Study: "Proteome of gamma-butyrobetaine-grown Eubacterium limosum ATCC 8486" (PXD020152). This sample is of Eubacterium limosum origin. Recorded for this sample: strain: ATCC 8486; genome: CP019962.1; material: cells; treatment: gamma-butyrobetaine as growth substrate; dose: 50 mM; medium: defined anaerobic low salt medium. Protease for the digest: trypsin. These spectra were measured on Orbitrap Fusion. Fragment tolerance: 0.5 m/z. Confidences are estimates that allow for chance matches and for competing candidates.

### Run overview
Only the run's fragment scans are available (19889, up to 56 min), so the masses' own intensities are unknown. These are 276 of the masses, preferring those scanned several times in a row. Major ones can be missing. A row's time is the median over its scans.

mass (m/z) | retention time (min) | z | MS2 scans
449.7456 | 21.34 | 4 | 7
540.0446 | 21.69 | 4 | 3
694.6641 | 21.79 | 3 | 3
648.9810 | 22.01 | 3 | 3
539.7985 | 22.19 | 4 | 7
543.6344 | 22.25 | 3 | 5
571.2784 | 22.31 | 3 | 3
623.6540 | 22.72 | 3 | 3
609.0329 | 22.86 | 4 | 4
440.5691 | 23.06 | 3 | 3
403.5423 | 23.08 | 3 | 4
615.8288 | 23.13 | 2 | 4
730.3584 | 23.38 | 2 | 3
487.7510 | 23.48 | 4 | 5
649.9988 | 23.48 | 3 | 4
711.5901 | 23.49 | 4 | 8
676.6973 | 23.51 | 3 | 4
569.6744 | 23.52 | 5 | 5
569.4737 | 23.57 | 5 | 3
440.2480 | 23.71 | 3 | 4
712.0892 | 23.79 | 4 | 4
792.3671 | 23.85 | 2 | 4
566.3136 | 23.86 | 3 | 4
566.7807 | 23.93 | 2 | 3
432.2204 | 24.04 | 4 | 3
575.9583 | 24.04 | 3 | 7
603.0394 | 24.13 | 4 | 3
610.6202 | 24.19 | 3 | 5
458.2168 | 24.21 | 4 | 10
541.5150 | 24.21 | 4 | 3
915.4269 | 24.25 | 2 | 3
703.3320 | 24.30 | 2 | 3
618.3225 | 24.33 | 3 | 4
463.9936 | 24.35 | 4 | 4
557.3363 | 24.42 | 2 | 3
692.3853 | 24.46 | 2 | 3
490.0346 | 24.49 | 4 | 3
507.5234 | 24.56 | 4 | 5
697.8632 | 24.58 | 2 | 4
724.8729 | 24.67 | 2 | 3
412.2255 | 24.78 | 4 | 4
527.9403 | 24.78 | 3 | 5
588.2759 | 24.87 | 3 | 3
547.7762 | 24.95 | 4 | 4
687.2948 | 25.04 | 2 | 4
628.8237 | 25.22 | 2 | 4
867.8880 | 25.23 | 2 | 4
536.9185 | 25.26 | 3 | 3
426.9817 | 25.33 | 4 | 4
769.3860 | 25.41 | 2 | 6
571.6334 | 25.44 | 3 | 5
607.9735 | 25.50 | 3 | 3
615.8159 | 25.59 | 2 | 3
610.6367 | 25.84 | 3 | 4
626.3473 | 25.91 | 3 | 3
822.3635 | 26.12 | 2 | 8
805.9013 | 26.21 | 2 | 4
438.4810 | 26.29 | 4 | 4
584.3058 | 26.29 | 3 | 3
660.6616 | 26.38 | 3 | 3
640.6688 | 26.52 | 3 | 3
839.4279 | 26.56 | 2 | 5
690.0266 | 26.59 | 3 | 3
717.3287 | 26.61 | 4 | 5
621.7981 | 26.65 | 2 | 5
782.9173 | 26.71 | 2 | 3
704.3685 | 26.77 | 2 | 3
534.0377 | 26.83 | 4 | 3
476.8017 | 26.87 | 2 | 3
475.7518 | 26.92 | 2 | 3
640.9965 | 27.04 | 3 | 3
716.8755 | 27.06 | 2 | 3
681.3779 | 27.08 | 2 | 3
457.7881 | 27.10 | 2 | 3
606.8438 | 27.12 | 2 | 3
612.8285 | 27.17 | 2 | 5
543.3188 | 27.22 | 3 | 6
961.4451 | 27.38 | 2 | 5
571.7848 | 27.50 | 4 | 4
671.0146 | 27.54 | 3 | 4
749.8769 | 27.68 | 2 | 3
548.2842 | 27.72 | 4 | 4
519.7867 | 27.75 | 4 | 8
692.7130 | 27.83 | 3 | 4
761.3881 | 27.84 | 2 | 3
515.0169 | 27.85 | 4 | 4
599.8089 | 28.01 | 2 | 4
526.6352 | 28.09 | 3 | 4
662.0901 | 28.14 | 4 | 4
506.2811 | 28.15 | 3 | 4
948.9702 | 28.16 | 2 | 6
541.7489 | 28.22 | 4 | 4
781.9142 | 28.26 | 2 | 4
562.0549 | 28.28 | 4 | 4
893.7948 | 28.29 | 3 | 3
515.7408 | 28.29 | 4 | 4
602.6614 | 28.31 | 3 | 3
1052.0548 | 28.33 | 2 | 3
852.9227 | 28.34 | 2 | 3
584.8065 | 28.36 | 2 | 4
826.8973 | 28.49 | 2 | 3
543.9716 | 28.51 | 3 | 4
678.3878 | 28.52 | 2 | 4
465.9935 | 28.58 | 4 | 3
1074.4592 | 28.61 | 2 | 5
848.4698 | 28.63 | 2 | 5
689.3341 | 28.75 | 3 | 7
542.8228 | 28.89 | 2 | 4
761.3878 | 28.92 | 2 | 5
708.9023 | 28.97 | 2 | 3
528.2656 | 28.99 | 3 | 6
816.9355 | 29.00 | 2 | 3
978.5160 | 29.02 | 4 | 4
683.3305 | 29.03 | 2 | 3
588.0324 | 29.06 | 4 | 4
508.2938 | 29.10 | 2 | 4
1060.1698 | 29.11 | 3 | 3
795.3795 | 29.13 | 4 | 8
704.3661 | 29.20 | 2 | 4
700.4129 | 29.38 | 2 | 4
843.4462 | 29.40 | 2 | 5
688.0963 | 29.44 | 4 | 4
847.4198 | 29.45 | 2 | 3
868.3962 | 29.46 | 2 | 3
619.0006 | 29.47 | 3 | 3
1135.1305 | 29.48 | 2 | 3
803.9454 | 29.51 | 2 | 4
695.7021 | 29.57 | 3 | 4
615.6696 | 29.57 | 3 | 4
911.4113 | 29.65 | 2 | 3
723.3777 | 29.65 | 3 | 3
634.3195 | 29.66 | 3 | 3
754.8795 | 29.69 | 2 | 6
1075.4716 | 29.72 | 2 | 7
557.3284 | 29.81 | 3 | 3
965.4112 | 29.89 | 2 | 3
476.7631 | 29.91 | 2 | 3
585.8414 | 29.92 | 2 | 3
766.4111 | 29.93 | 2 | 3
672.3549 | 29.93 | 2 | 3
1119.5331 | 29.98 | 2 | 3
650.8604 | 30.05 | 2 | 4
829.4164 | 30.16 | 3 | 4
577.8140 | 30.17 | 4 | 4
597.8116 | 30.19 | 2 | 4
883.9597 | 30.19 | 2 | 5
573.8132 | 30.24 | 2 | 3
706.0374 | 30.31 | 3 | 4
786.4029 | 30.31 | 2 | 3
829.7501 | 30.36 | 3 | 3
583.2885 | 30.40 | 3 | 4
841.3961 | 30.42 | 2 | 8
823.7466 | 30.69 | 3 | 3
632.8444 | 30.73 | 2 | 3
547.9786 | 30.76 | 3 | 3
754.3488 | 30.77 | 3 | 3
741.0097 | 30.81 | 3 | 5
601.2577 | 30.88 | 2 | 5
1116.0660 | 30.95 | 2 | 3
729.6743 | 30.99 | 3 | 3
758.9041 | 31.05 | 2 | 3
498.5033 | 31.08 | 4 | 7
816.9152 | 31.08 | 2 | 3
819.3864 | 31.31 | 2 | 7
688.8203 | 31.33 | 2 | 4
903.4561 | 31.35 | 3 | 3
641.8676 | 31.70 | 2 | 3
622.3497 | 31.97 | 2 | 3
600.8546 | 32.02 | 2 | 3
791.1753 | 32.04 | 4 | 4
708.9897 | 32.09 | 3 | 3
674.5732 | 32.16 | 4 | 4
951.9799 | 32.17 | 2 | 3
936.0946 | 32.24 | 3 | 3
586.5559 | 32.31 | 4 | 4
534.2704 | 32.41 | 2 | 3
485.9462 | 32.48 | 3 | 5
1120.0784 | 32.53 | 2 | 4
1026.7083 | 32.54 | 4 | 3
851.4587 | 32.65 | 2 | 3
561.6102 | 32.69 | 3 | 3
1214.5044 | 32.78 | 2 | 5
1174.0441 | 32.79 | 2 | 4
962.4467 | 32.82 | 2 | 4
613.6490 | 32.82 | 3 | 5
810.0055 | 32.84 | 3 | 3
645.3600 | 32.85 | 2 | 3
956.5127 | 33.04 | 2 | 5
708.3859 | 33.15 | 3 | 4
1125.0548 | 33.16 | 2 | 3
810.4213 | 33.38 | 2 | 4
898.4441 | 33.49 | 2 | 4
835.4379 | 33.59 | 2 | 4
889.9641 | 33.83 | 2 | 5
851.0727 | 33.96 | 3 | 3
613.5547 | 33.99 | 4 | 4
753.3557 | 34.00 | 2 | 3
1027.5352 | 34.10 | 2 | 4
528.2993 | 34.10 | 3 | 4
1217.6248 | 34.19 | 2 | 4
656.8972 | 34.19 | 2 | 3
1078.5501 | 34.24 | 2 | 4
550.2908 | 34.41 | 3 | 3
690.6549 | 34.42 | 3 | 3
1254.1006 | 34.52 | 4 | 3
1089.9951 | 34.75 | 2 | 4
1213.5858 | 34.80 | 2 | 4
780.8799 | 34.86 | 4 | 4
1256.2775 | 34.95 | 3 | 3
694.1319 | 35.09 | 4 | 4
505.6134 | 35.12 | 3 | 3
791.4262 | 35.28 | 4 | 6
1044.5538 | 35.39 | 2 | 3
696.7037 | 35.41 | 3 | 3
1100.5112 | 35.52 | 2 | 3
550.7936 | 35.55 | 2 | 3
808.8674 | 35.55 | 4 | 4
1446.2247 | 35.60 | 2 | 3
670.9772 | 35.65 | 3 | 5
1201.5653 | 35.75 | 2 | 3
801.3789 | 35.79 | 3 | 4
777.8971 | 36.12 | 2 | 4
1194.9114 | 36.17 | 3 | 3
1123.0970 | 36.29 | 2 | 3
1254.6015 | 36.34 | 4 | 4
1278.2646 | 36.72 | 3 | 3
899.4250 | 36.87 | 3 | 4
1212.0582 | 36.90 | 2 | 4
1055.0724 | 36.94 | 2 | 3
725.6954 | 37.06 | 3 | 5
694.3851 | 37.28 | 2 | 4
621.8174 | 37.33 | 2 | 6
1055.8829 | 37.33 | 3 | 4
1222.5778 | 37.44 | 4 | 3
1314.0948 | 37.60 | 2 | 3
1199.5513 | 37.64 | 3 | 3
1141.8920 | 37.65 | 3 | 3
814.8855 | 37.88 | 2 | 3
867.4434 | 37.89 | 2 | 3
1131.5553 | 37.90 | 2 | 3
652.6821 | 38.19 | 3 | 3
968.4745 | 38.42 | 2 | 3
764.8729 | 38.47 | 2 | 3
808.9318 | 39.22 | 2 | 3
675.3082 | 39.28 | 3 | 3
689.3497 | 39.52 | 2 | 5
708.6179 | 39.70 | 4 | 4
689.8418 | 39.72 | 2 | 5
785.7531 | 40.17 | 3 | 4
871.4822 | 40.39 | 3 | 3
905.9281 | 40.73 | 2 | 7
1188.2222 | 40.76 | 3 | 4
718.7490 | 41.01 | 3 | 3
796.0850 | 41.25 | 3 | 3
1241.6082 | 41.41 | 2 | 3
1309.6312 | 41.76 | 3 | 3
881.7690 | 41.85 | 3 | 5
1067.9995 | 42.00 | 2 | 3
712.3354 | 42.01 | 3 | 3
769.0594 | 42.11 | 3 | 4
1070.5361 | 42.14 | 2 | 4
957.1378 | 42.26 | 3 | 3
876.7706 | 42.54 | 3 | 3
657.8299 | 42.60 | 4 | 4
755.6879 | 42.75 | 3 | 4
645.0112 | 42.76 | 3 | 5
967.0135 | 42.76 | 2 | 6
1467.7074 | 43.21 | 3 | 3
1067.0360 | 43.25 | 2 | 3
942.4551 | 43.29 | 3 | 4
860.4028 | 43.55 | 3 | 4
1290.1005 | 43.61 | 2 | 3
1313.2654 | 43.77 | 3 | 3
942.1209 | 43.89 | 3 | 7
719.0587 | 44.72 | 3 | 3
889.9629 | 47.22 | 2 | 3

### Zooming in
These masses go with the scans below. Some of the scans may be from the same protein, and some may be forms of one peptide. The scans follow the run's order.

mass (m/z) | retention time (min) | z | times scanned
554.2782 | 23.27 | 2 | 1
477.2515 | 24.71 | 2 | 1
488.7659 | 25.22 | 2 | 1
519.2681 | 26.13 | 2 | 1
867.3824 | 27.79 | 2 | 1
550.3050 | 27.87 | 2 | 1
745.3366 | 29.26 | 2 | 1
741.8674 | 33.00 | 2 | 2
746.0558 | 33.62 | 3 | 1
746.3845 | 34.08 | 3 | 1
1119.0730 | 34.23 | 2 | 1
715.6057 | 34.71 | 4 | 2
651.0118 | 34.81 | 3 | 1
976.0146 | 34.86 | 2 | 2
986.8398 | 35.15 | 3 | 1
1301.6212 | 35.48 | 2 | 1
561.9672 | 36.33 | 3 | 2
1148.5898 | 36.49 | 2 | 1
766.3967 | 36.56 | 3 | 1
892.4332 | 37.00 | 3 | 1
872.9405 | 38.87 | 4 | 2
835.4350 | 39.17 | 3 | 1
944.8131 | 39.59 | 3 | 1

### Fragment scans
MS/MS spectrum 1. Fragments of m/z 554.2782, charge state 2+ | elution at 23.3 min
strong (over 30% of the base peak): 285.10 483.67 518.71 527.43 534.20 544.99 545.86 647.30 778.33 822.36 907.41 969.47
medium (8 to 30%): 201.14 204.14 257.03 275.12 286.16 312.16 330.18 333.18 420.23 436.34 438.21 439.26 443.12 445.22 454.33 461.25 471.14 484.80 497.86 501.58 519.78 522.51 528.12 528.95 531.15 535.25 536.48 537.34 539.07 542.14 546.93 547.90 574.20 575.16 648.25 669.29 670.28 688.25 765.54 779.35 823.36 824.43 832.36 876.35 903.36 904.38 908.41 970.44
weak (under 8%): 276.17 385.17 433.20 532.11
What each peak is: {"544.99": "precursor-H2O^2+", "534.20": "y5", "647.30": "y6", "907.41": "y8", "778.33": "y7", "454.33": "y8^2+", "574.20": "b5", "461.25": "b4", "420.23": "y4", "832.36": "b8", "333.18": "y3", "312.16": "b3-H2O", "535.25": "y5 M+1", "648.25": "y6 M+1", "779.35": "y7 M+1", "908.41": "y8 M+1", "497.86": "y9^2+", "443.12": "b4-H2O", "330.18": "b3", "575.16": "b5 M+1", "688.25": "b6", "201.14": "b2", "433.20": "a4", "276.17": "y2"}
Call: LSEMINSGTR
Certainty: very high, 99%
Lower-ranked matches: none close
Source protein: CRISPR-associated protein Csh1 (B2M23_03885, A0AAC9QSA1)

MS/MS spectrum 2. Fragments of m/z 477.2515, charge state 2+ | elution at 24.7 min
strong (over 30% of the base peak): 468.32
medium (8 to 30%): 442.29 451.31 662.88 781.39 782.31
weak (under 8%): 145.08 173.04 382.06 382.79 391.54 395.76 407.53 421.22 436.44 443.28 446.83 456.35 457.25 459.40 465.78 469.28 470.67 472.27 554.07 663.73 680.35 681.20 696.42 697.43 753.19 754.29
What each peak is: {"468.32": "precursor-H2O^2+", "781.39": "y7", "782.31": "y7 M+1", "173.04": "b2", "391.54": "y7^2+", "680.35": "y6", "681.20": "y6 M+1"}
Call: TATSLEGFK
Certainty: high, 90%
Lower-ranked matches: none close
Source protein: ABC transporter substrate-binding protein (B2M23_13675, A0AAC9QVZ9)

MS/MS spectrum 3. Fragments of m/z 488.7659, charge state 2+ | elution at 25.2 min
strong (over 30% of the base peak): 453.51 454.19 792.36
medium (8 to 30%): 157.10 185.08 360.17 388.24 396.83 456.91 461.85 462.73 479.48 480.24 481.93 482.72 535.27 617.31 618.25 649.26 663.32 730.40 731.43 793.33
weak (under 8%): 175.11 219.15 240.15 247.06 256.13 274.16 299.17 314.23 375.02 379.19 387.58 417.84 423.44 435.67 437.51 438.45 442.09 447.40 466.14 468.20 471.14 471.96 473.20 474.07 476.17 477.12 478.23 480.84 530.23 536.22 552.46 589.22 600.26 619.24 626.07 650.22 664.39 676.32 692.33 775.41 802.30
What each peak is: {"453.51": "y7^2+", "792.36": "y6", "396.83": "y6^2+", "388.24": "y3", "793.33": "y6 M+1", "535.27": "y4", "663.32": "y5", "185.08": "b2", "157.10": "a2 or y1-H2O", "664.39": "y5 M+1", "589.22": "b5", "274.16": "y2", "314.23": "b3", "175.11": "y1", "256.13": "y2-H2O", "802.30": "b7", "536.22": "y4 M+1", "775.41": "y6-NH3"}
Call: AIEQFNVR
Certainty: very high, 99%
Lower-ranked matches: none close
Source protein: CRISPR-associated protein Csh1 (B2M23_03885, A0AAC9QSA1)

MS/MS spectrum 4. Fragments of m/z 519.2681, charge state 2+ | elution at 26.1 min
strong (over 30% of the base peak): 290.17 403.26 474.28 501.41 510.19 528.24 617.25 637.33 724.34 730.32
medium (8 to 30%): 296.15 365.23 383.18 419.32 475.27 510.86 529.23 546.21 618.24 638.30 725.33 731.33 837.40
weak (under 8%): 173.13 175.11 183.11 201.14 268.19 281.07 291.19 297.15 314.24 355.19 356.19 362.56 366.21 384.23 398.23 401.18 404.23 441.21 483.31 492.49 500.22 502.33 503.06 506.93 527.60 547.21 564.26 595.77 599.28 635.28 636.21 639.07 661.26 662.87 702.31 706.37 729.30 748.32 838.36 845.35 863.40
What each peak is: {"474.28": "y4", "290.17": "y2", "637.33": "y5", "403.26": "y3", "724.34": "y6", "617.25": "b6-H2O", "730.32": "b7-H2O", "510.19": "precursor-H2O^2+", "383.18": "b4-H2O", "475.27": "y4 M+1", "546.21": "b5-H2O", "638.30": "y5 M+1", "725.33": "y6 M+1", "419.32": "y7^2+", "618.24": "b6-H2O M+1", "296.15": "b3-H2O", "731.33": "b7-H2O M+1", "837.40": "y7", "404.23": "y3 M+1", "838.36": "y7 M+1", "201.14": "b2", "314.24": "b3", "547.21": "b5-H2O M+1", "384.23": "b4-H2O M+1", "175.11": "y1", "401.18": "b4", "635.28": "b6", "564.26": "b5", "183.11": "b2-H2O", "173.13": "a2", "748.32": "b7", "706.37": "y6-H2O", "863.40": "b8"}
Call: EALSYAIDR
Certainty: very high, 99%
Lower-ranked matches: none close
Source protein: ABC transporter substrate-binding protein (B2M23_13675, A0AAC9QVZ9)

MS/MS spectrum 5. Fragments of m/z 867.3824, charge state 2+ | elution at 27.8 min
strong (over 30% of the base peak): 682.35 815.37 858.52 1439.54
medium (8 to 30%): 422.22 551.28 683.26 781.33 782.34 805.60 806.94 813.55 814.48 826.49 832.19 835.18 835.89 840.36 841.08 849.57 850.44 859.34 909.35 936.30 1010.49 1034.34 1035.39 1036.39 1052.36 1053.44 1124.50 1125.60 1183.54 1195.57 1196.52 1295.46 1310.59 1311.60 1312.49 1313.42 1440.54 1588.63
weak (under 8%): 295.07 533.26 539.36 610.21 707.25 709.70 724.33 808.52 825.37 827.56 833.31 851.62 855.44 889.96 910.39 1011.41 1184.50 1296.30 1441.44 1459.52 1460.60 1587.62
What each peak is: {"858.52": "precursor-H2O^2+", "682.35": "y5", "1439.54": "y12", "781.33": "y6", "1440.54": "y12 M+1", "1010.49": "y8", "551.28": "y4", "1124.50": "y9", "1195.57": "y10", "909.35": "y7", "422.22": "y3", "1052.36": "b9", "1310.59": "y11", "1035.39": "b9-NH3", "782.34": "y6 M+1", "683.26": "y5 M+1", "1036.39": "b9-NH3 M+1", "1053.44": "b9 M+1", "1125.60": "y9 M+1", "1183.54": "b10", "1312.49": "b11", "1196.52": "y10 M+1", "1311.60": "y11 M+1", "1034.34": "b9-H2O", "936.30": "b8-NH3", "1295.46": "b11-NH3", "1313.42": "b11 M+1", "724.33": "b6", "1587.62": "b13", "707.25": "b6-NH3", "539.36": "b4", "910.39": "y7 M+1", "295.07": "b2", "1011.41": "y8 M+1", "1296.30": "b11-NH3 M+1", "610.21": "b5", "825.37": "b7", "1459.52": "b12", "533.26": "y4-H2O", "1184.50": "b10 M+1", "1460.60": "b12 M+1"}
Call: FM(ox)EDANTQVMEFQK
Certainty: very high, 99%
Lower-ranked matches: none close
Source protein: ABC transporter substrate-binding protein (B2M23_13675, A0AAC9QVZ9)

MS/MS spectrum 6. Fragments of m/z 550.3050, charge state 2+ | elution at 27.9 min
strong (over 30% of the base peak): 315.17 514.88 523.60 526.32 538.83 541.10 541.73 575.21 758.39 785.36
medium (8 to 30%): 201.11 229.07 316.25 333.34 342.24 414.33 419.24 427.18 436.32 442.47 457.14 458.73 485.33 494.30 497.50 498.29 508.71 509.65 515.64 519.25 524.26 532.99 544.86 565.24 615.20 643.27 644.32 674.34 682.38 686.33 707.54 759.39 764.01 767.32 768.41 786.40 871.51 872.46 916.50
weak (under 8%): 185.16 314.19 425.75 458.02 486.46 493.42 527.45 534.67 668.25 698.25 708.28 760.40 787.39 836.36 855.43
What each peak is: {"315.17": "y3", "785.36": "b8", "541.10": "precursor-H2O^2+", "758.39": "y8", "871.51": "y9", "786.40": "b8 M+1", "767.32": "b8-H2O", "414.33": "y4", "229.07": "b2", "686.33": "b7", "759.39": "y8 M+1", "342.24": "b3", "436.32": "y9^2+", "201.11": "a2 or y2-NH3", "485.33": "y5", "872.46": "y9 M+1", "643.27": "y7", "457.14": "b4", "615.20": "b6", "314.19": "a3", "668.25": "b7-H2O"}
Call: DLLN(deam)GTAVPAK
Certainty: very high, 99%
Lower-ranked matches: none close
Source protein: ABC transporter substrate-binding protein (B2M23_13675, A0AAC9QVZ9)

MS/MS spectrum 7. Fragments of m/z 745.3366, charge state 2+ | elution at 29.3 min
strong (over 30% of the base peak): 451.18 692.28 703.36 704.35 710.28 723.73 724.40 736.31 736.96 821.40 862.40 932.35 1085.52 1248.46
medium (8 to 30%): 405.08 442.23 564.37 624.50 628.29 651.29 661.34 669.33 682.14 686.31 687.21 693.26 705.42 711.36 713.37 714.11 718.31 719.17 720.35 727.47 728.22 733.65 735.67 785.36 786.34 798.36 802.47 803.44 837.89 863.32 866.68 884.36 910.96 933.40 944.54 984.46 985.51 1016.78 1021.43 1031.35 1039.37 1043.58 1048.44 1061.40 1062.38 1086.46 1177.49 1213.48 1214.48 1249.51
What each peak is: {"736.31": "precursor-H2O^2+", "451.18": "y3", "692.28": "y5", "821.40": "y6", "1085.52": "y8", "1039.37": "b8", "984.46": "y7", "1213.48": "y9", "564.37": "y4", "798.36": "b6", "1086.46": "y8 M+1", "985.51": "y7 M+1", "1214.48": "y9 M+1", "693.26": "y5 M+1", "405.08": "b3", "669.33": "b5", "1021.43": "b8-H2O", "651.29": "b5-H2O"}
Call: M(ox)EQTYEQIFER
Certainty: very high, 99%
Lower-ranked matches: none close
Source protein: CRISPR-associated protein Csh1 (B2M23_03885, A0AAC9QSA1)

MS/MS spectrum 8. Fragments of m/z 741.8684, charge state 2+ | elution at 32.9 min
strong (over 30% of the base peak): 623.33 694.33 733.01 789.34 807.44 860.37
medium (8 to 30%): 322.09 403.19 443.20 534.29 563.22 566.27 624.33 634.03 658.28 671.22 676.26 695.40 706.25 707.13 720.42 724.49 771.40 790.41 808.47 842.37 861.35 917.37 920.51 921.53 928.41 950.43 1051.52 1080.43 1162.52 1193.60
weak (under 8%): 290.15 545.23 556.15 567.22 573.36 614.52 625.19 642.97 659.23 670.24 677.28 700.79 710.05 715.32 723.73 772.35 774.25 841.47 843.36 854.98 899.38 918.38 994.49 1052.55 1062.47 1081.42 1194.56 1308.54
What each peak is: {"694.33": "y6", "623.33": "y5", "860.37": "b8", "789.34": "b7", "807.44": "y7", "733.01": "precursor-H2O^2+", "920.51": "y8", "695.40": "y6 M+1", "676.26": "b6", "842.37": "b8-H2O", "1162.52": "y10-NH3", "403.19": "y3", "624.33": "y5 M+1", "566.27": "y4", "1080.43": "b10", "808.47": "y7 M+1", "634.03": "y11^2+", "1051.52": "y9", "771.40": "b7-H2O", "861.35": "b8 M+1", "563.22": "b5", "658.28": "b6-H2O", "921.53": "y8 M+1", "1193.60": "b11", "917.37": "b9", "899.38": "b9-H2O", "567.22": "y4 M+1", "545.23": "b5-H2O", "290.15": "y2", "1081.42": "b10 M+1", "1308.54": "b12", "1062.47": "b10-H2O", "1194.56": "b11 M+1", "918.38": "b9 M+1"}
Call: TDSQMLIAGYLDR
Certainty: very high, 99%
Lower-ranked matches: none close
Source protein: CRISPR-associated protein Csh1 (B2M23_03885, A0AAC9QSA1)

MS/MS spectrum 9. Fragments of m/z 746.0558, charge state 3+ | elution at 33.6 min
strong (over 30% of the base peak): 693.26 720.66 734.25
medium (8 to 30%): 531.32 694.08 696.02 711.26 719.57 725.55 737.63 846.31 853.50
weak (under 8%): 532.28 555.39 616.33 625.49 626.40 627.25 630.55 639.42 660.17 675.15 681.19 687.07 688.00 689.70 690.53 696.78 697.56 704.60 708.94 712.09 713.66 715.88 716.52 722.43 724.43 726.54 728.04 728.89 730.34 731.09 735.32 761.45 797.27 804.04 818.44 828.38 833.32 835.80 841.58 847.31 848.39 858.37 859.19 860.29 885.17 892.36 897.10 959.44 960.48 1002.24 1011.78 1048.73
What each peak is: {"531.32": "y5", "696.02": "y13^2+", "853.50": "b16^2+", "846.31": "b8", "959.44": "y9", "847.31": "b8 M+1", "532.28": "y5 M+1", "858.37": "y8", "960.48": "y9 M+1", "626.40": "b6"}
Call: QLLAEAGYPNGYTIDVPLSSK
Certainty: high, 90%
Lower-ranked matches: none close
Source protein: ABC transporter substrate-binding protein (B2M23_13675, A0AAC9QVZ9)

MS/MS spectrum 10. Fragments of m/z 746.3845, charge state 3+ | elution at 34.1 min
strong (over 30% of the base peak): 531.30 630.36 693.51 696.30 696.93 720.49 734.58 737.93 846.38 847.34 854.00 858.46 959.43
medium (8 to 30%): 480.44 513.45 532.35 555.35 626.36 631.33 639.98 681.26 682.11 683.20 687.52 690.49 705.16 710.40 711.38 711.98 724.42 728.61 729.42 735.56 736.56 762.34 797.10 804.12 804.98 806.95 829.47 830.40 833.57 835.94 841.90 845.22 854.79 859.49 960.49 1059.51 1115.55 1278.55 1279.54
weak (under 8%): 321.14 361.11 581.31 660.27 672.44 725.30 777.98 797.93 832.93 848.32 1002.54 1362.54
Against scan 9, this peptide measures about 0.99 Da heavier. Recurring here: scan 9's b6, b8, b16^2+, y5, y8, y9 and y13^2+.
What each peak is: {"696.30": "y13^2+", "846.38": "b8", "531.30": "y5", "737.93": "b14-H2O^2+", "854.00": "b16^2+", "630.36": "y6", "959.43": "y9", "847.34": "b8 M+1", "858.46": "y8", "532.35": "y5 M+1", "690.49": "b13^2+", "687.52": "y13-H2O^2+", "681.26": "b13-H2O^2+", "960.49": "y9 M+1", "639.98": "b12^2+", "859.49": "y8 M+1", "829.47": "b8-NH3", "555.35": "b5", "631.33": "y6 M+1", "1278.55": "b12", "841.90": "y16^2+", "626.36": "b6", "480.44": "y9^2+", "1279.54": "b12 M+1", "1115.55": "b11", "321.14": "y3", "581.31": "y11-H2O^2+", "777.98": "y14^2+", "1362.54": "b13-NH3", "1002.54": "b19^2+", "832.93": "y16-H2O^2+"}
Call: QLLAEAGYPN(deam)GYTIDVPLSSK
Certainty: high, 90%
Lower-ranked matches: none close
Source protein: ABC transporter substrate-binding protein (B2M23_13675, A0AAC9QVZ9)

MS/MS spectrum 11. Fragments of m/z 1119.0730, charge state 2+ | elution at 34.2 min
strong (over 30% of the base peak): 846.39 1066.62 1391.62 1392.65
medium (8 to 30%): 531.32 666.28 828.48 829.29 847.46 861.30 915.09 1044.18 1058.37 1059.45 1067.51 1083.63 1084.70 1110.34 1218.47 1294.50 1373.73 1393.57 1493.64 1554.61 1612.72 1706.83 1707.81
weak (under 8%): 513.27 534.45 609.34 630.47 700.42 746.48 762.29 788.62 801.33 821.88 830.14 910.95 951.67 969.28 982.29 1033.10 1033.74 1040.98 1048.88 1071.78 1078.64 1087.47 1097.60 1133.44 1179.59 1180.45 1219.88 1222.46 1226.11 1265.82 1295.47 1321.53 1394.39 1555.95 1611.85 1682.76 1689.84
The same neutral mass as scan 10, in a different charge state and at about the same time. The peaks in common include scan 10's b8, y5 and y6.
What each peak is: {"1391.62": "y13", "1392.65": "y13 M+1", "846.39": "b8", "531.32": "y5", "1706.83": "b16", "1707.81": "b16 M+1", "847.46": "b8 M+1", "1110.34": "precursor-H2O^2+", "829.29": "b8-NH3", "1554.61": "y14", "1294.50": "y12", "1373.73": "y13-H2O", "828.48": "b8-H2O", "666.28": "b7-NH3", "1058.37": "b10", "1682.76": "y16", "830.14": "b8-NH3 M+1", "1179.59": "y11", "1611.85": "y15", "1180.45": "y11 M+1", "609.34": "b6-NH3", "1097.60": "b11-H2O", "1689.84": "b16-NH3", "630.47": "y6", "1295.47": "y12 M+1", "1087.47": "a11", "513.27": "y5-H2O"}
Call: QLLAEAGYPN(deam)GYTIDVPLSSK
Certainty: high, 85%
Lower-ranked matches: none close
Source protein: ABC transporter substrate-binding protein (B2M23_13675, A0AAC9QVZ9)

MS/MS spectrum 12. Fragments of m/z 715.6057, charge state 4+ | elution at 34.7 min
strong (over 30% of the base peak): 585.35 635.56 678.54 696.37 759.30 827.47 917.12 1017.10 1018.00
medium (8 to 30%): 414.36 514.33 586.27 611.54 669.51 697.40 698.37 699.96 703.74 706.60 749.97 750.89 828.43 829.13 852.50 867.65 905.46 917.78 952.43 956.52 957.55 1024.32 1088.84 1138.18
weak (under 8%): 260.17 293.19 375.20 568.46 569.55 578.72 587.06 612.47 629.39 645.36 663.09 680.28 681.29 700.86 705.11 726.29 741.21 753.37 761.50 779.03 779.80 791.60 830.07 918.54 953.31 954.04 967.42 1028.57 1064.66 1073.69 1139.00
What each peak is: {"1017.10": "b18^2+", "678.54": "b18^3+", "759.30": "b20^3+", "585.35": "y5", "696.37": "y6-H2O", "635.56": "b17^3+", "917.12": "b16^2+", "827.47": "y7", "952.43": "b17^2+", "905.46": "b24^3+", "1138.18": "b20^2+", "867.65": "b23^3+", "586.27": "y5 M+1", "697.40": "y6-H2O M+1", "852.50": "b15^2+", "956.52": "y8", "514.33": "y9^2+", "829.13": "b22^3+", "828.43": "y7 M+1", "957.55": "y8 M+1", "699.96": "b12^2+", "414.36": "y7^2+", "260.17": "y2", "375.20": "y3", "1073.69": "b19^2+", "293.19": "y5^2+", "779.03": "b14^2+"}
Call: GKELEVHDFDEVTGFEAEIEPIDLK
Certainty: very high, 99%
Lower-ranked matches: none close
Source protein: CRISPR-associated protein Csh1 (B2M23_03885, A0AAC9QSA1)

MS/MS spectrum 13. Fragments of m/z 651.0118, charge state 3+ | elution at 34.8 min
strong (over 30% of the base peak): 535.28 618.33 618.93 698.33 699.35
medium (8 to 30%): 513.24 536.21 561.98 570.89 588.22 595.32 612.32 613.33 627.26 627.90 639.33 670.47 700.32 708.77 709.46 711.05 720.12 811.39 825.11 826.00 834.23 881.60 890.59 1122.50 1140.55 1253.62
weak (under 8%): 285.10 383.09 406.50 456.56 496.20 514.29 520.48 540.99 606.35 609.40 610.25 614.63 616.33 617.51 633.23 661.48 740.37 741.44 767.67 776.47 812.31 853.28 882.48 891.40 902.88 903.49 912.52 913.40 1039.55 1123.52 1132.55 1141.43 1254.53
What each peak is: {"698.33": "y5", "618.33": "b12-H2O^2+", "535.28": "y4", "699.35": "y5 M+1", "720.12": "y12^2+", "670.47": "y11^2+", "825.11": "y14-H2O^2+", "627.26": "b12^2+", "834.23": "y14^2+", "513.24": "b5", "708.77": "b13^2+", "711.05": "y12-H2O^2+", "536.21": "y4 M+1", "612.32": "b6", "890.59": "y15^2+", "811.39": "y6", "881.60": "y15-H2O^2+", "561.98": "b11-H2O^2+", "1140.55": "b11", "595.32": "b6-NH3", "570.89": "b11^2+", "1253.62": "b12", "912.52": "y7", "606.35": "y10^2+", "812.31": "y6 M+1", "285.10": "b3", "496.20": "b5-NH3", "1254.53": "b12 M+1", "514.29": "b5 M+1", "740.37": "b7", "776.47": "y13^2+", "1141.43": "b11 M+1", "902.88": "b16^2+", "913.40": "y7 M+1", "1039.55": "b10", "383.09": "b4-NH3", "520.48": "b10^2+"}
Call: GNIDIVQLDATLYPQYK
Certainty: very high, 99%
Lower-ranked matches: none close
Source protein: ABC transporter substrate-binding protein (B2M23_13675, A0AAC9QVZ9)

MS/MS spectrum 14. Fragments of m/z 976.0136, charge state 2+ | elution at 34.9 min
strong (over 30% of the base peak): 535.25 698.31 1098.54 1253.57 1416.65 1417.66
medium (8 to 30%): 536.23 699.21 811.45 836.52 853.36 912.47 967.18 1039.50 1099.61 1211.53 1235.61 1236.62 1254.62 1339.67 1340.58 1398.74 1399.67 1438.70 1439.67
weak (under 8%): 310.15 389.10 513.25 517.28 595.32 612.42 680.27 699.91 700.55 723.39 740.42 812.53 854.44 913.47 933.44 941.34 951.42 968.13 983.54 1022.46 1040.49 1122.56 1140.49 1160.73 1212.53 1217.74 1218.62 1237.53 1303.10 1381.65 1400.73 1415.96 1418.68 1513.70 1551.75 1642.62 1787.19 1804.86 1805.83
The same neutral mass as scan 13, at another charge and at about the same time. The peaks in common include that scan's b7, b10, b11, b12, y4, y5, y6 and y7.
What each peak is: {"535.25": "y4", "1416.65": "b13", "698.31": "y5", "1417.66": "b13 M+1", "1098.54": "y9", "1253.57": "b12", "1235.61": "b12-H2O", "1398.74": "b13-H2O", "1339.67": "y11", "536.23": "y4 M+1", "1438.70": "y12", "853.36": "b8", "1211.53": "y10", "699.21": "y5 M+1", "1099.61": "y9 M+1", "811.45": "y6", "912.47": "y7", "1254.62": "b12 M+1", "967.18": "precursor-H2O^2+", "836.52": "b8-NH3", "1439.67": "y12 M+1", "1340.58": "y11 M+1", "1039.50": "b10", "1140.49": "b11", "1212.53": "y10 M+1", "983.54": "y8", "854.44": "b8 M+1", "310.15": "y2", "513.25": "b5", "1804.86": "b16", "1805.83": "b16 M+1", "913.47": "y7 M+1", "1022.46": "b10-NH3", "951.42": "b9-NH3", "1040.49": "b10 M+1", "517.28": "y4-H2O", "1551.75": "y13", "612.42": "b6", "723.39": "b7-NH3", "680.27": "y5-H2O", "740.42": "b7", "812.53": "y6 M+1", "1122.56": "b11-H2O", "595.32": "b6-NH3", "1513.70": "b14"}
Call: GNIDIVQLDATLYPQYK
Certainty: very high, 99%
Lower-ranked matches: none close
Source protein: ABC transporter substrate-binding protein (B2M23_13675, A0AAC9QVZ9)

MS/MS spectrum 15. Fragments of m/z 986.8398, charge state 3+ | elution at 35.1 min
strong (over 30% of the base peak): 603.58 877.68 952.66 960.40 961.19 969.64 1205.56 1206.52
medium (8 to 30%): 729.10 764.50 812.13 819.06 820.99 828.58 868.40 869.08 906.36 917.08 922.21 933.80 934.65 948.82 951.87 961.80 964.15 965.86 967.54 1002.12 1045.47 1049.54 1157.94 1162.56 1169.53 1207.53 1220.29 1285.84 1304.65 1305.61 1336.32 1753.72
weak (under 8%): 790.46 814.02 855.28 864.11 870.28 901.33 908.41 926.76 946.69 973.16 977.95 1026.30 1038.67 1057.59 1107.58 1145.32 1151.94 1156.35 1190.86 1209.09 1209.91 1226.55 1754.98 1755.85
What each peak is: {"1205.56": "y11", "877.68": "b15^2+", "952.66": "b17-H2O^2+", "603.58": "y11^2+", "1206.52": "y11 M+1", "961.80": "b17^2+", "917.08": "b16-H2O^2+", "868.40": "b15-H2O^2+", "1304.65": "y12", "1753.72": "b15", "819.06": "b14-H2O^2+", "1162.56": "b10", "1045.47": "b19-H2O^2+", "1220.29": "b22-H2O^2+", "1049.54": "b9", "764.50": "y6", "1285.84": "b23^2+", "946.69": "y17-H2O^2+", "908.41": "y8", "1026.30": "b18^2+"}
Call: IYEEKGESLILDTYVPAEGSYVLVDR
Certainty: high, 90%
Lower-ranked matches: none close
Source protein: CRISPR-associated protein Csh1 (B2M23_03885, A0AAC9QSA1)

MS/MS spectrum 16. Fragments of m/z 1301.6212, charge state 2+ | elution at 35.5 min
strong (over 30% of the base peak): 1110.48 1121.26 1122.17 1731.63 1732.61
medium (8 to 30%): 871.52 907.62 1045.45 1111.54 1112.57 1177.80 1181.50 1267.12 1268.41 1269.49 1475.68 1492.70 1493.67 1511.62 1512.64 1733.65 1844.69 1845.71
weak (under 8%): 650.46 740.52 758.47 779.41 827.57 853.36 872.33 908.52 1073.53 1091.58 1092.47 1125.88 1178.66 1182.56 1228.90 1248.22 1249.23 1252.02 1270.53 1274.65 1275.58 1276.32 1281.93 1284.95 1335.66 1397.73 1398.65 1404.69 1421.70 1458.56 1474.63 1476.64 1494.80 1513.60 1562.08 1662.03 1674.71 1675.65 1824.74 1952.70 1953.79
What each peak is: {"1121.26": "y20^2+", "1110.48": "y9", "1731.63": "y15", "1732.61": "y15 M+1", "1111.54": "y9 M+1", "1492.70": "b14", "1177.80": "y21^2+", "1493.67": "b14 M+1", "1511.62": "y13", "1268.41": "y11", "1512.64": "y13 M+1", "871.52": "b8", "1475.68": "b14-NH3", "1845.71": "y16 M+1", "1844.69": "y16", "1269.49": "y11 M+1", "1181.50": "y10", "1421.70": "b13", "1674.71": "y14", "872.33": "b8 M+1", "1675.65": "y14 M+1", "1474.63": "b14-H2O", "779.41": "y6", "1091.58": "b10", "650.46": "y5", "853.36": "b8-H2O", "740.52": "b7-H2O", "1476.64": "b14-NH3 M+1", "1182.56": "y10 M+1", "1953.79": "b18 M+1", "1404.69": "b13-NH3", "1952.70": "b18", "758.47": "b7", "1397.73": "y12", "1073.53": "b10-H2O"}
Call: TFLPEGLIGYNESAPAYEYNPEK
Certainty: very high, 99%
Lower-ranked matches: none close
Source protein: ABC transporter substrate-binding protein (B2M23_13675, A0AAC9QVZ9)

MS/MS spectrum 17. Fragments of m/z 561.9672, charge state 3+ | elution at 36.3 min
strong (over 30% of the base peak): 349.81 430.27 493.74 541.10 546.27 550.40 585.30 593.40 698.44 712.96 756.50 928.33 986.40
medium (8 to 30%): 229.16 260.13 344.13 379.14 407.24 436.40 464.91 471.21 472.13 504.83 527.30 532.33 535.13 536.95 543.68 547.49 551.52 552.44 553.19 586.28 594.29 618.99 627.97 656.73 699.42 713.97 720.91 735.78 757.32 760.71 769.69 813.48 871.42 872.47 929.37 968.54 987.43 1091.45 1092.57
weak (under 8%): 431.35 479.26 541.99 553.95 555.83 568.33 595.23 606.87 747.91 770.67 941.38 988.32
What each peak is: {"550.40": "y9^2+", "585.30": "b5", "493.74": "y8^2+", "593.40": "y5", "986.40": "y8", "546.27": "b9^2+", "756.50": "y6", "698.44": "b6", "349.81": "b6^2+", "430.27": "y4", "712.96": "b12^2+", "928.33": "b8", "871.42": "y7", "436.40": "y7^2+", "987.43": "y8 M+1", "594.29": "y5 M+1", "586.28": "b5 M+1", "769.69": "b13^2+", "699.42": "b6 M+1", "627.97": "b10^2+", "757.32": "y6 M+1", "618.99": "b10-H2O^2+", "472.13": "b4", "929.37": "b8 M+1", "260.13": "y2", "872.47": "y7 M+1", "407.24": "b7^2+", "813.48": "b7", "656.73": "b11^2+", "735.78": "y12^2+", "464.91": "b8^2+", "1091.45": "b9", "606.87": "y10^2+", "431.35": "y4 M+1", "568.33": "b5-NH3"}
Call: LTQEIIDDYYGLLK
Certainty: very high, 99%
Lower-ranked matches: none close
Source protein: CRISPR-associated protein Csh1 (B2M23_03885, A0AAC9QSA1)

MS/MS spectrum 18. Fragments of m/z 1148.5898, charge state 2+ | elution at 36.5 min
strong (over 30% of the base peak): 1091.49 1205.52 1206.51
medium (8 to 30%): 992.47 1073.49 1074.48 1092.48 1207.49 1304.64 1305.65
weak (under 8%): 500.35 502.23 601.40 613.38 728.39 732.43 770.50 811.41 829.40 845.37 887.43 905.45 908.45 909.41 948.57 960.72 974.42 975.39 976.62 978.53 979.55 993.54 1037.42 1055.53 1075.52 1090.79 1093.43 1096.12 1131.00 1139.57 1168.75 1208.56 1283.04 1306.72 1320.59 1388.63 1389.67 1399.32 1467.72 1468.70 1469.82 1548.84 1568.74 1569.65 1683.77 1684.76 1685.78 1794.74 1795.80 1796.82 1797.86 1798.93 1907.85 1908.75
Relative to scan 15, this peptide measures about 662.33 Da lighter. Shared peaks include scan 15's y8, y11 and y12. Shifted by that mass: that scan's b15 to 1091.49 (b10 here).
What each peak is: {"1205.52": "y11", "1206.51": "y11 M+1", "1091.49": "b10", "1304.64": "y12", "1305.65": "y12 M+1", "1073.49": "b10-H2O", "1092.48": "b10 M+1", "992.47": "b9", "1074.48": "b10-H2O M+1", "1568.74": "y14", "1683.77": "y15", "974.42": "b9-H2O", "1569.65": "y14 M+1", "993.54": "b9 M+1", "1467.72": "y13", "908.45": "y8", "1796.82": "y16", "1468.70": "y13 M+1", "1684.76": "y15 M+1", "1797.86": "y16 M+1", "1388.63": "b13", "1055.53": "y19^2+", "829.40": "b8", "909.41": "y8 M+1", "728.39": "b7", "811.41": "b8-H2O", "1139.57": "precursor-H2O^2+", "1794.74": "b17", "1795.80": "b17 M+1", "502.23": "y4", "1389.67": "b13 M+1"}
Call: GESLILDTYVPAEGSYVLVDR
Certainty: very high, 99%
Lower-ranked matches: none close
Source protein: CRISPR-associated protein Csh1 (B2M23_03885, A0AAC9QSA1)

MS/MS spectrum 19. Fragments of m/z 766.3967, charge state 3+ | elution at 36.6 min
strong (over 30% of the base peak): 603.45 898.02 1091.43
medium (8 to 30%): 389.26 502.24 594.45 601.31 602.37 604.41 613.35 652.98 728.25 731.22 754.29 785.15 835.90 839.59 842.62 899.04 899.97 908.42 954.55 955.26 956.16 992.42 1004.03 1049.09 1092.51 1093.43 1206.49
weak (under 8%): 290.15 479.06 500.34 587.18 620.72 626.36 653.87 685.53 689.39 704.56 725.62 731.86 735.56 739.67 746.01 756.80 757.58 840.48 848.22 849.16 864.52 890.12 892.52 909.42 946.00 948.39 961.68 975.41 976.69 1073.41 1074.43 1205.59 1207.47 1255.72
What each peak is: {"603.45": "y11^2+", "1091.43": "b10", "898.02": "b17^2+", "502.24": "y4", "1092.51": "b10 M+1", "601.31": "y5", "1004.03": "b19^2+", "652.98": "y12^2+", "389.26": "y3", "954.55": "b18^2+", "839.59": "b16-H2O^2+", "842.62": "y15^2+", "785.15": "y14^2+", "613.35": "b6", "602.37": "y5 M+1", "908.42": "y8", "728.25": "b7", "992.42": "b9", "955.26": "y17^2+", "500.34": "b5", "1205.59": "y11", "290.15": "y2", "909.42": "y8 M+1"}
Call: GESLILDTYVPAEGSYVLVDR isolated at M+1
Certainty: very high, 99%
Lower-ranked matches: none close
Source protein: CRISPR-associated protein Csh1 (B2M23_03885, A0AAC9QSA1)

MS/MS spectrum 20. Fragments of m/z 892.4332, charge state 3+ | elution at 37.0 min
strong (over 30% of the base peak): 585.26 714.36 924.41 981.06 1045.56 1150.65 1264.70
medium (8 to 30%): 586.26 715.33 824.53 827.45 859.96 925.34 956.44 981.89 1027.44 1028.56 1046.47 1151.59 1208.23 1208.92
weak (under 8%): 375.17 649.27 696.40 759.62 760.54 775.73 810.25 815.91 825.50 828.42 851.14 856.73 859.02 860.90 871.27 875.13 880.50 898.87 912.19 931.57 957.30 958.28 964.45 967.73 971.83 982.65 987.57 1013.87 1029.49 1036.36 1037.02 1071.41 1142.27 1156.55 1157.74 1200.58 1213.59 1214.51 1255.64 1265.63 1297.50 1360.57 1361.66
What each peak is: {"1045.56": "b18^2+", "981.06": "b17^2+", "585.26": "y5", "714.36": "y6", "924.41": "b16^2+", "1264.70": "b22^2+", "1150.65": "b20^2+", "1208.23": "b21^2+ or y21-NH3^2+", "827.45": "y7", "824.53": "b14^2+", "715.33": "y6 M+1", "859.96": "b15^2+", "956.44": "y8", "1027.44": "y9", "586.26": "y5 M+1", "1028.56": "y9 M+1", "957.30": "y8 M+1", "828.42": "y7 M+1", "1213.59": "b10", "1156.55": "y10", "696.40": "y6-H2O", "1157.74": "y10 M+1", "1360.57": "y12", "375.17": "y3"}
Call: ELEVHDFDEVTGFEAEIEPIDLK isolated at M+1
Certainty: very high, 99%
Lower-ranked matches: none close
Source protein: CRISPR-associated protein Csh1 (B2M23_03885, A0AAC9QSA1)

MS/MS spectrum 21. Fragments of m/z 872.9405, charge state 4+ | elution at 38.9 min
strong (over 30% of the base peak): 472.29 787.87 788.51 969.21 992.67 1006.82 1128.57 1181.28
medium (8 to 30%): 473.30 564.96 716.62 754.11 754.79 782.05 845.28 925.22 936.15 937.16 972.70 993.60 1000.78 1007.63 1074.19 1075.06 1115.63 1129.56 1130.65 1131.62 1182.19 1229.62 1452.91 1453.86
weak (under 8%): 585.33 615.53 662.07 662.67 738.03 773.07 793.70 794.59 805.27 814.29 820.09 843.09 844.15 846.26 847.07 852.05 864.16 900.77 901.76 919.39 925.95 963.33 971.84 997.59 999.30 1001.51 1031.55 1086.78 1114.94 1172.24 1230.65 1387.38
What each peak is: {"1006.82": "b27^3+", "787.87": "b21^3+", "1128.57": "y10", "969.21": "b26^3+", "472.29": "y4", "1181.28": "b21^2+", "992.67": "b18^2+", "1129.56": "y10 M+1", "1074.19": "b19^2+", "564.96": "y10^2+", "845.28": "y7", "936.15": "b17^2+", "1452.91": "b26^2+", "1229.62": "y11", "473.30": "y4 M+1", "925.22": "b25^3+", "1230.65": "y11 M+1", "846.26": "y7 M+1", "1387.38": "b25^2+", "585.33": "y5", "1031.55": "y9"}
Call: DNADIKDSIHSFMPIGEIYLTPSVEMIPEVK
Certainty: very high, 99%
Lower-ranked matches: none close
Source protein: ABC transporter substrate-binding protein (B2M23_13675, A0AAC9QVZ9)

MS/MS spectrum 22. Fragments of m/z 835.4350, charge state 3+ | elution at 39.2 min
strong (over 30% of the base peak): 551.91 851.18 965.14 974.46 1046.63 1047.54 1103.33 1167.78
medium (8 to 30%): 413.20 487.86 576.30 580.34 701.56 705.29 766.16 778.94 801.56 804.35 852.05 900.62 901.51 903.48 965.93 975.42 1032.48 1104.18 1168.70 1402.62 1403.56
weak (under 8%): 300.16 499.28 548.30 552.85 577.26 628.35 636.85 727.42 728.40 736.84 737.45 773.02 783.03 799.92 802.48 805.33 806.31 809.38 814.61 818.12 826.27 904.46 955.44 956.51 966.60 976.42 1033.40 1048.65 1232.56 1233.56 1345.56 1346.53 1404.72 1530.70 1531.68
What each peak is: {"1046.63": "y18^2+", "965.14": "y17^2+", "974.46": "y8", "1103.33": "y19^2+", "1167.78": "y20^2+", "551.91": "y9^2+", "851.18": "y15^2+", "975.42": "y8 M+1", "900.62": "y16^2+", "801.56": "y14^2+", "804.35": "b7", "903.48": "b8", "487.86": "y8^2+", "778.94": "y20^3+", "1402.62": "b13", "766.16": "b14^2+", "576.30": "b5", "1403.56": "b13 M+1", "1032.48": "b9", "701.56": "y12^2+", "705.29": "b6", "413.20": "b4", "580.34": "y10^2+", "736.84": "y13^2+", "1345.56": "b12", "636.85": "y11^2+", "805.33": "b7 M+1", "904.46": "b8 M+1", "1232.56": "b11", "1233.56": "b11 M+1", "300.16": "b3", "1530.70": "b14", "1346.53": "b12 M+1", "814.61": "b15^2+", "1033.40": "b9 M+1", "577.26": "b5 M+1", "548.30": "a5", "1531.68": "b14 M+1"}
Call: GLELYEVVEAEIGKPDLEMIEK
Certainty: very high, 99%
Lower-ranked matches: none close
Source protein: CRISPR-associated protein Csh1 (B2M23_03885, A0AAC9QSA1)

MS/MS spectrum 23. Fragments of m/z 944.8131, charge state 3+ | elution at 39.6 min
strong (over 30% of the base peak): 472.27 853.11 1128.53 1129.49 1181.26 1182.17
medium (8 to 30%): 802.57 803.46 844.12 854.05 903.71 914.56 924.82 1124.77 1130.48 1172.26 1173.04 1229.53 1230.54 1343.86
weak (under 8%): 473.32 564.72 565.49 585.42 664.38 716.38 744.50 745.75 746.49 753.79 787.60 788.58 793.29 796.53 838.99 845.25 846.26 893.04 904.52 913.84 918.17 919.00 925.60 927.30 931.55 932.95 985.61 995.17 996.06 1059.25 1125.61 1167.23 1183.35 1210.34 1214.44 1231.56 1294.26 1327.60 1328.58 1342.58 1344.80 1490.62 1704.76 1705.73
Relative to scan 21, this peptide measures about 656.32 Da lighter. Shared peaks include that scan's y4, y5, y10, y10^2+ and y11. Moved by the same mass, divided by the ion's charge: scan 21's b18^2+ to 664.38 (b12^2+ here), b19^2+ to 745.75 (b13^2+ here), b21^2+ to 853.11 (b15^2+ here), b26^2+ to 1124.77 (b20^2+ here).
What each peak is: {"1181.26": "b21^2+", "853.11": "b15^2+", "1128.53": "y10", "472.27": "y4", "1129.49": "y10 M+1", "844.12": "b15-H2O^2+", "1172.26": "b21-H2O^2+", "802.57": "b14^2+", "1229.53": "y11", "1343.86": "b24^2+", "1124.77": "b20^2+", "1230.54": "y11 M+1", "745.75": "b13^2+", "564.72": "y10^2+", "473.32": "y4 M+1", "1342.58": "y12", "1704.76": "b15", "716.38": "y6", "1327.60": "b12", "664.38": "b12^2+", "1294.26": "b23^2+", "1328.58": "b12 M+1", "1214.44": "b11", "585.42": "y5", "1705.73": "b15 M+1", "1490.62": "b13"}
Call: DSIHSFMPIGEIYLTPSVEMIPEVK
Certainty: high, 90%
Lower-ranked matches: none close
Source protein: ABC transporter substrate-binding protein (B2M23_13675, A0AAC9QVZ9)

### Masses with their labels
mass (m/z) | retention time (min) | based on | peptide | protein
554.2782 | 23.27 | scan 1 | LSEMINSGTR | CRISPR-associated protein Csh1 (A0AAC9QSA1)
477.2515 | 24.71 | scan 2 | TATSLEGFK | ABC transporter substrate-binding protein (A0AAC9QVZ9)
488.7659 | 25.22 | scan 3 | AIEQFNVR | CRISPR-associated protein Csh1 (A0AAC9QSA1)
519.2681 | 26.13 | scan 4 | EALSYAIDR | ABC transporter substrate-binding protein (A0AAC9QVZ9)
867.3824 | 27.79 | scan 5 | FM(ox)EDANTQVMEFQK | ABC transporter substrate-binding protein (A0AAC9QVZ9)
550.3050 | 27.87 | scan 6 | DLLN(deam)GTAVPAK | ABC transporter substrate-binding protein (A0AAC9QVZ9)
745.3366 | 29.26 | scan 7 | M(ox)EQTYEQIFER | CRISPR-associated protein Csh1 (A0AAC9QSA1)
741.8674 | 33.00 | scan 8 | TDSQMLIAGYLDR | CRISPR-associated protein Csh1 (A0AAC9QSA1)
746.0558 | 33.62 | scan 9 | QLLAEAGYPNGYTIDVPLSSK | ABC transporter substrate-binding protein (A0AAC9QVZ9)
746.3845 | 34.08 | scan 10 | QLLAEAGYPN(deam)GYTIDVPLSSK | ABC transporter substrate-binding protein (A0AAC9QVZ9)
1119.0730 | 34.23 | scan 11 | QLLAEAGYPN(deam)GYTIDVPLSSK | ABC transporter substrate-binding protein (A0AAC9QVZ9)
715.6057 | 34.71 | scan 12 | GKELEVHDFDEVTGFEAEIEPIDLK | CRISPR-associated protein Csh1 (A0AAC9QSA1)
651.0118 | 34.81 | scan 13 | GNIDIVQLDATLYPQYK | ABC transporter substrate-binding protein (A0AAC9QVZ9)
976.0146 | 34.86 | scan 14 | GNIDIVQLDATLYPQYK | ABC transporter substrate-binding protein (A0AAC9QVZ9)
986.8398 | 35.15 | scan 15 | IYEEKGESLILDTYVPAEGSYVLVDR | CRISPR-associated protein Csh1 (A0AAC9QSA1)
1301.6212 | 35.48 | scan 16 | TFLPEGLIGYNESAPAYEYNPEK | ABC transporter substrate-binding protein (A0AAC9QVZ9)
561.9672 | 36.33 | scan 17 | LTQEIIDDYYGLLK | CRISPR-associated protein Csh1 (A0AAC9QSA1)
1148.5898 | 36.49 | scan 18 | GESLILDTYVPAEGSYVLVDR | CRISPR-associated protein Csh1 (A0AAC9QSA1)
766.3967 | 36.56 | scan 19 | GESLILDTYVPAEGSYVLVDR isolated at M+1 | CRISPR-associated protein Csh1 (A0AAC9QSA1)
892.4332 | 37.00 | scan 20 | ELEVHDFDEVTGFEAEIEPIDLK isolated at M+1 | CRISPR-associated protein Csh1 (A0AAC9QSA1)
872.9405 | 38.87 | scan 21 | DNADIKDSIHSFMPIGEIYLTPSVEMIPEVK | ABC transporter substrate-binding protein (A0AAC9QVZ9)
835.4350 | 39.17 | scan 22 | GLELYEVVEAEIGKPDLEMIEK | CRISPR-associated protein Csh1 (A0AAC9QSA1)
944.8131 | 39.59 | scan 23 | DSIHSFMPIGEIYLTPSVEMIPEVK | ABC transporter substrate-binding protein (A0AAC9QVZ9)

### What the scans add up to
- Scans 1, 3, 7, 8, 12, 15, 17, 18, 19, 20 and 22: 10 peptides of CRISPR-associated protein Csh1 (B2M23_03885, A0AAC9QSA1). These scans cover residues 12-37, 107-120, 130-151, 300-324, 426-433, 446-466 and 550-562 of its 579 residues.
- Scans 2, 4, 5, 6, 9, 10, 11, 13, 14, 16, 21 and 23: 9 peptides of ABC transporter substrate-binding protein (B2M23_13675, A0AAC9QVZ9). These scans cover residues 149-157, 243-304, 307-315, 321-354 and 357-377 of its 526 residues.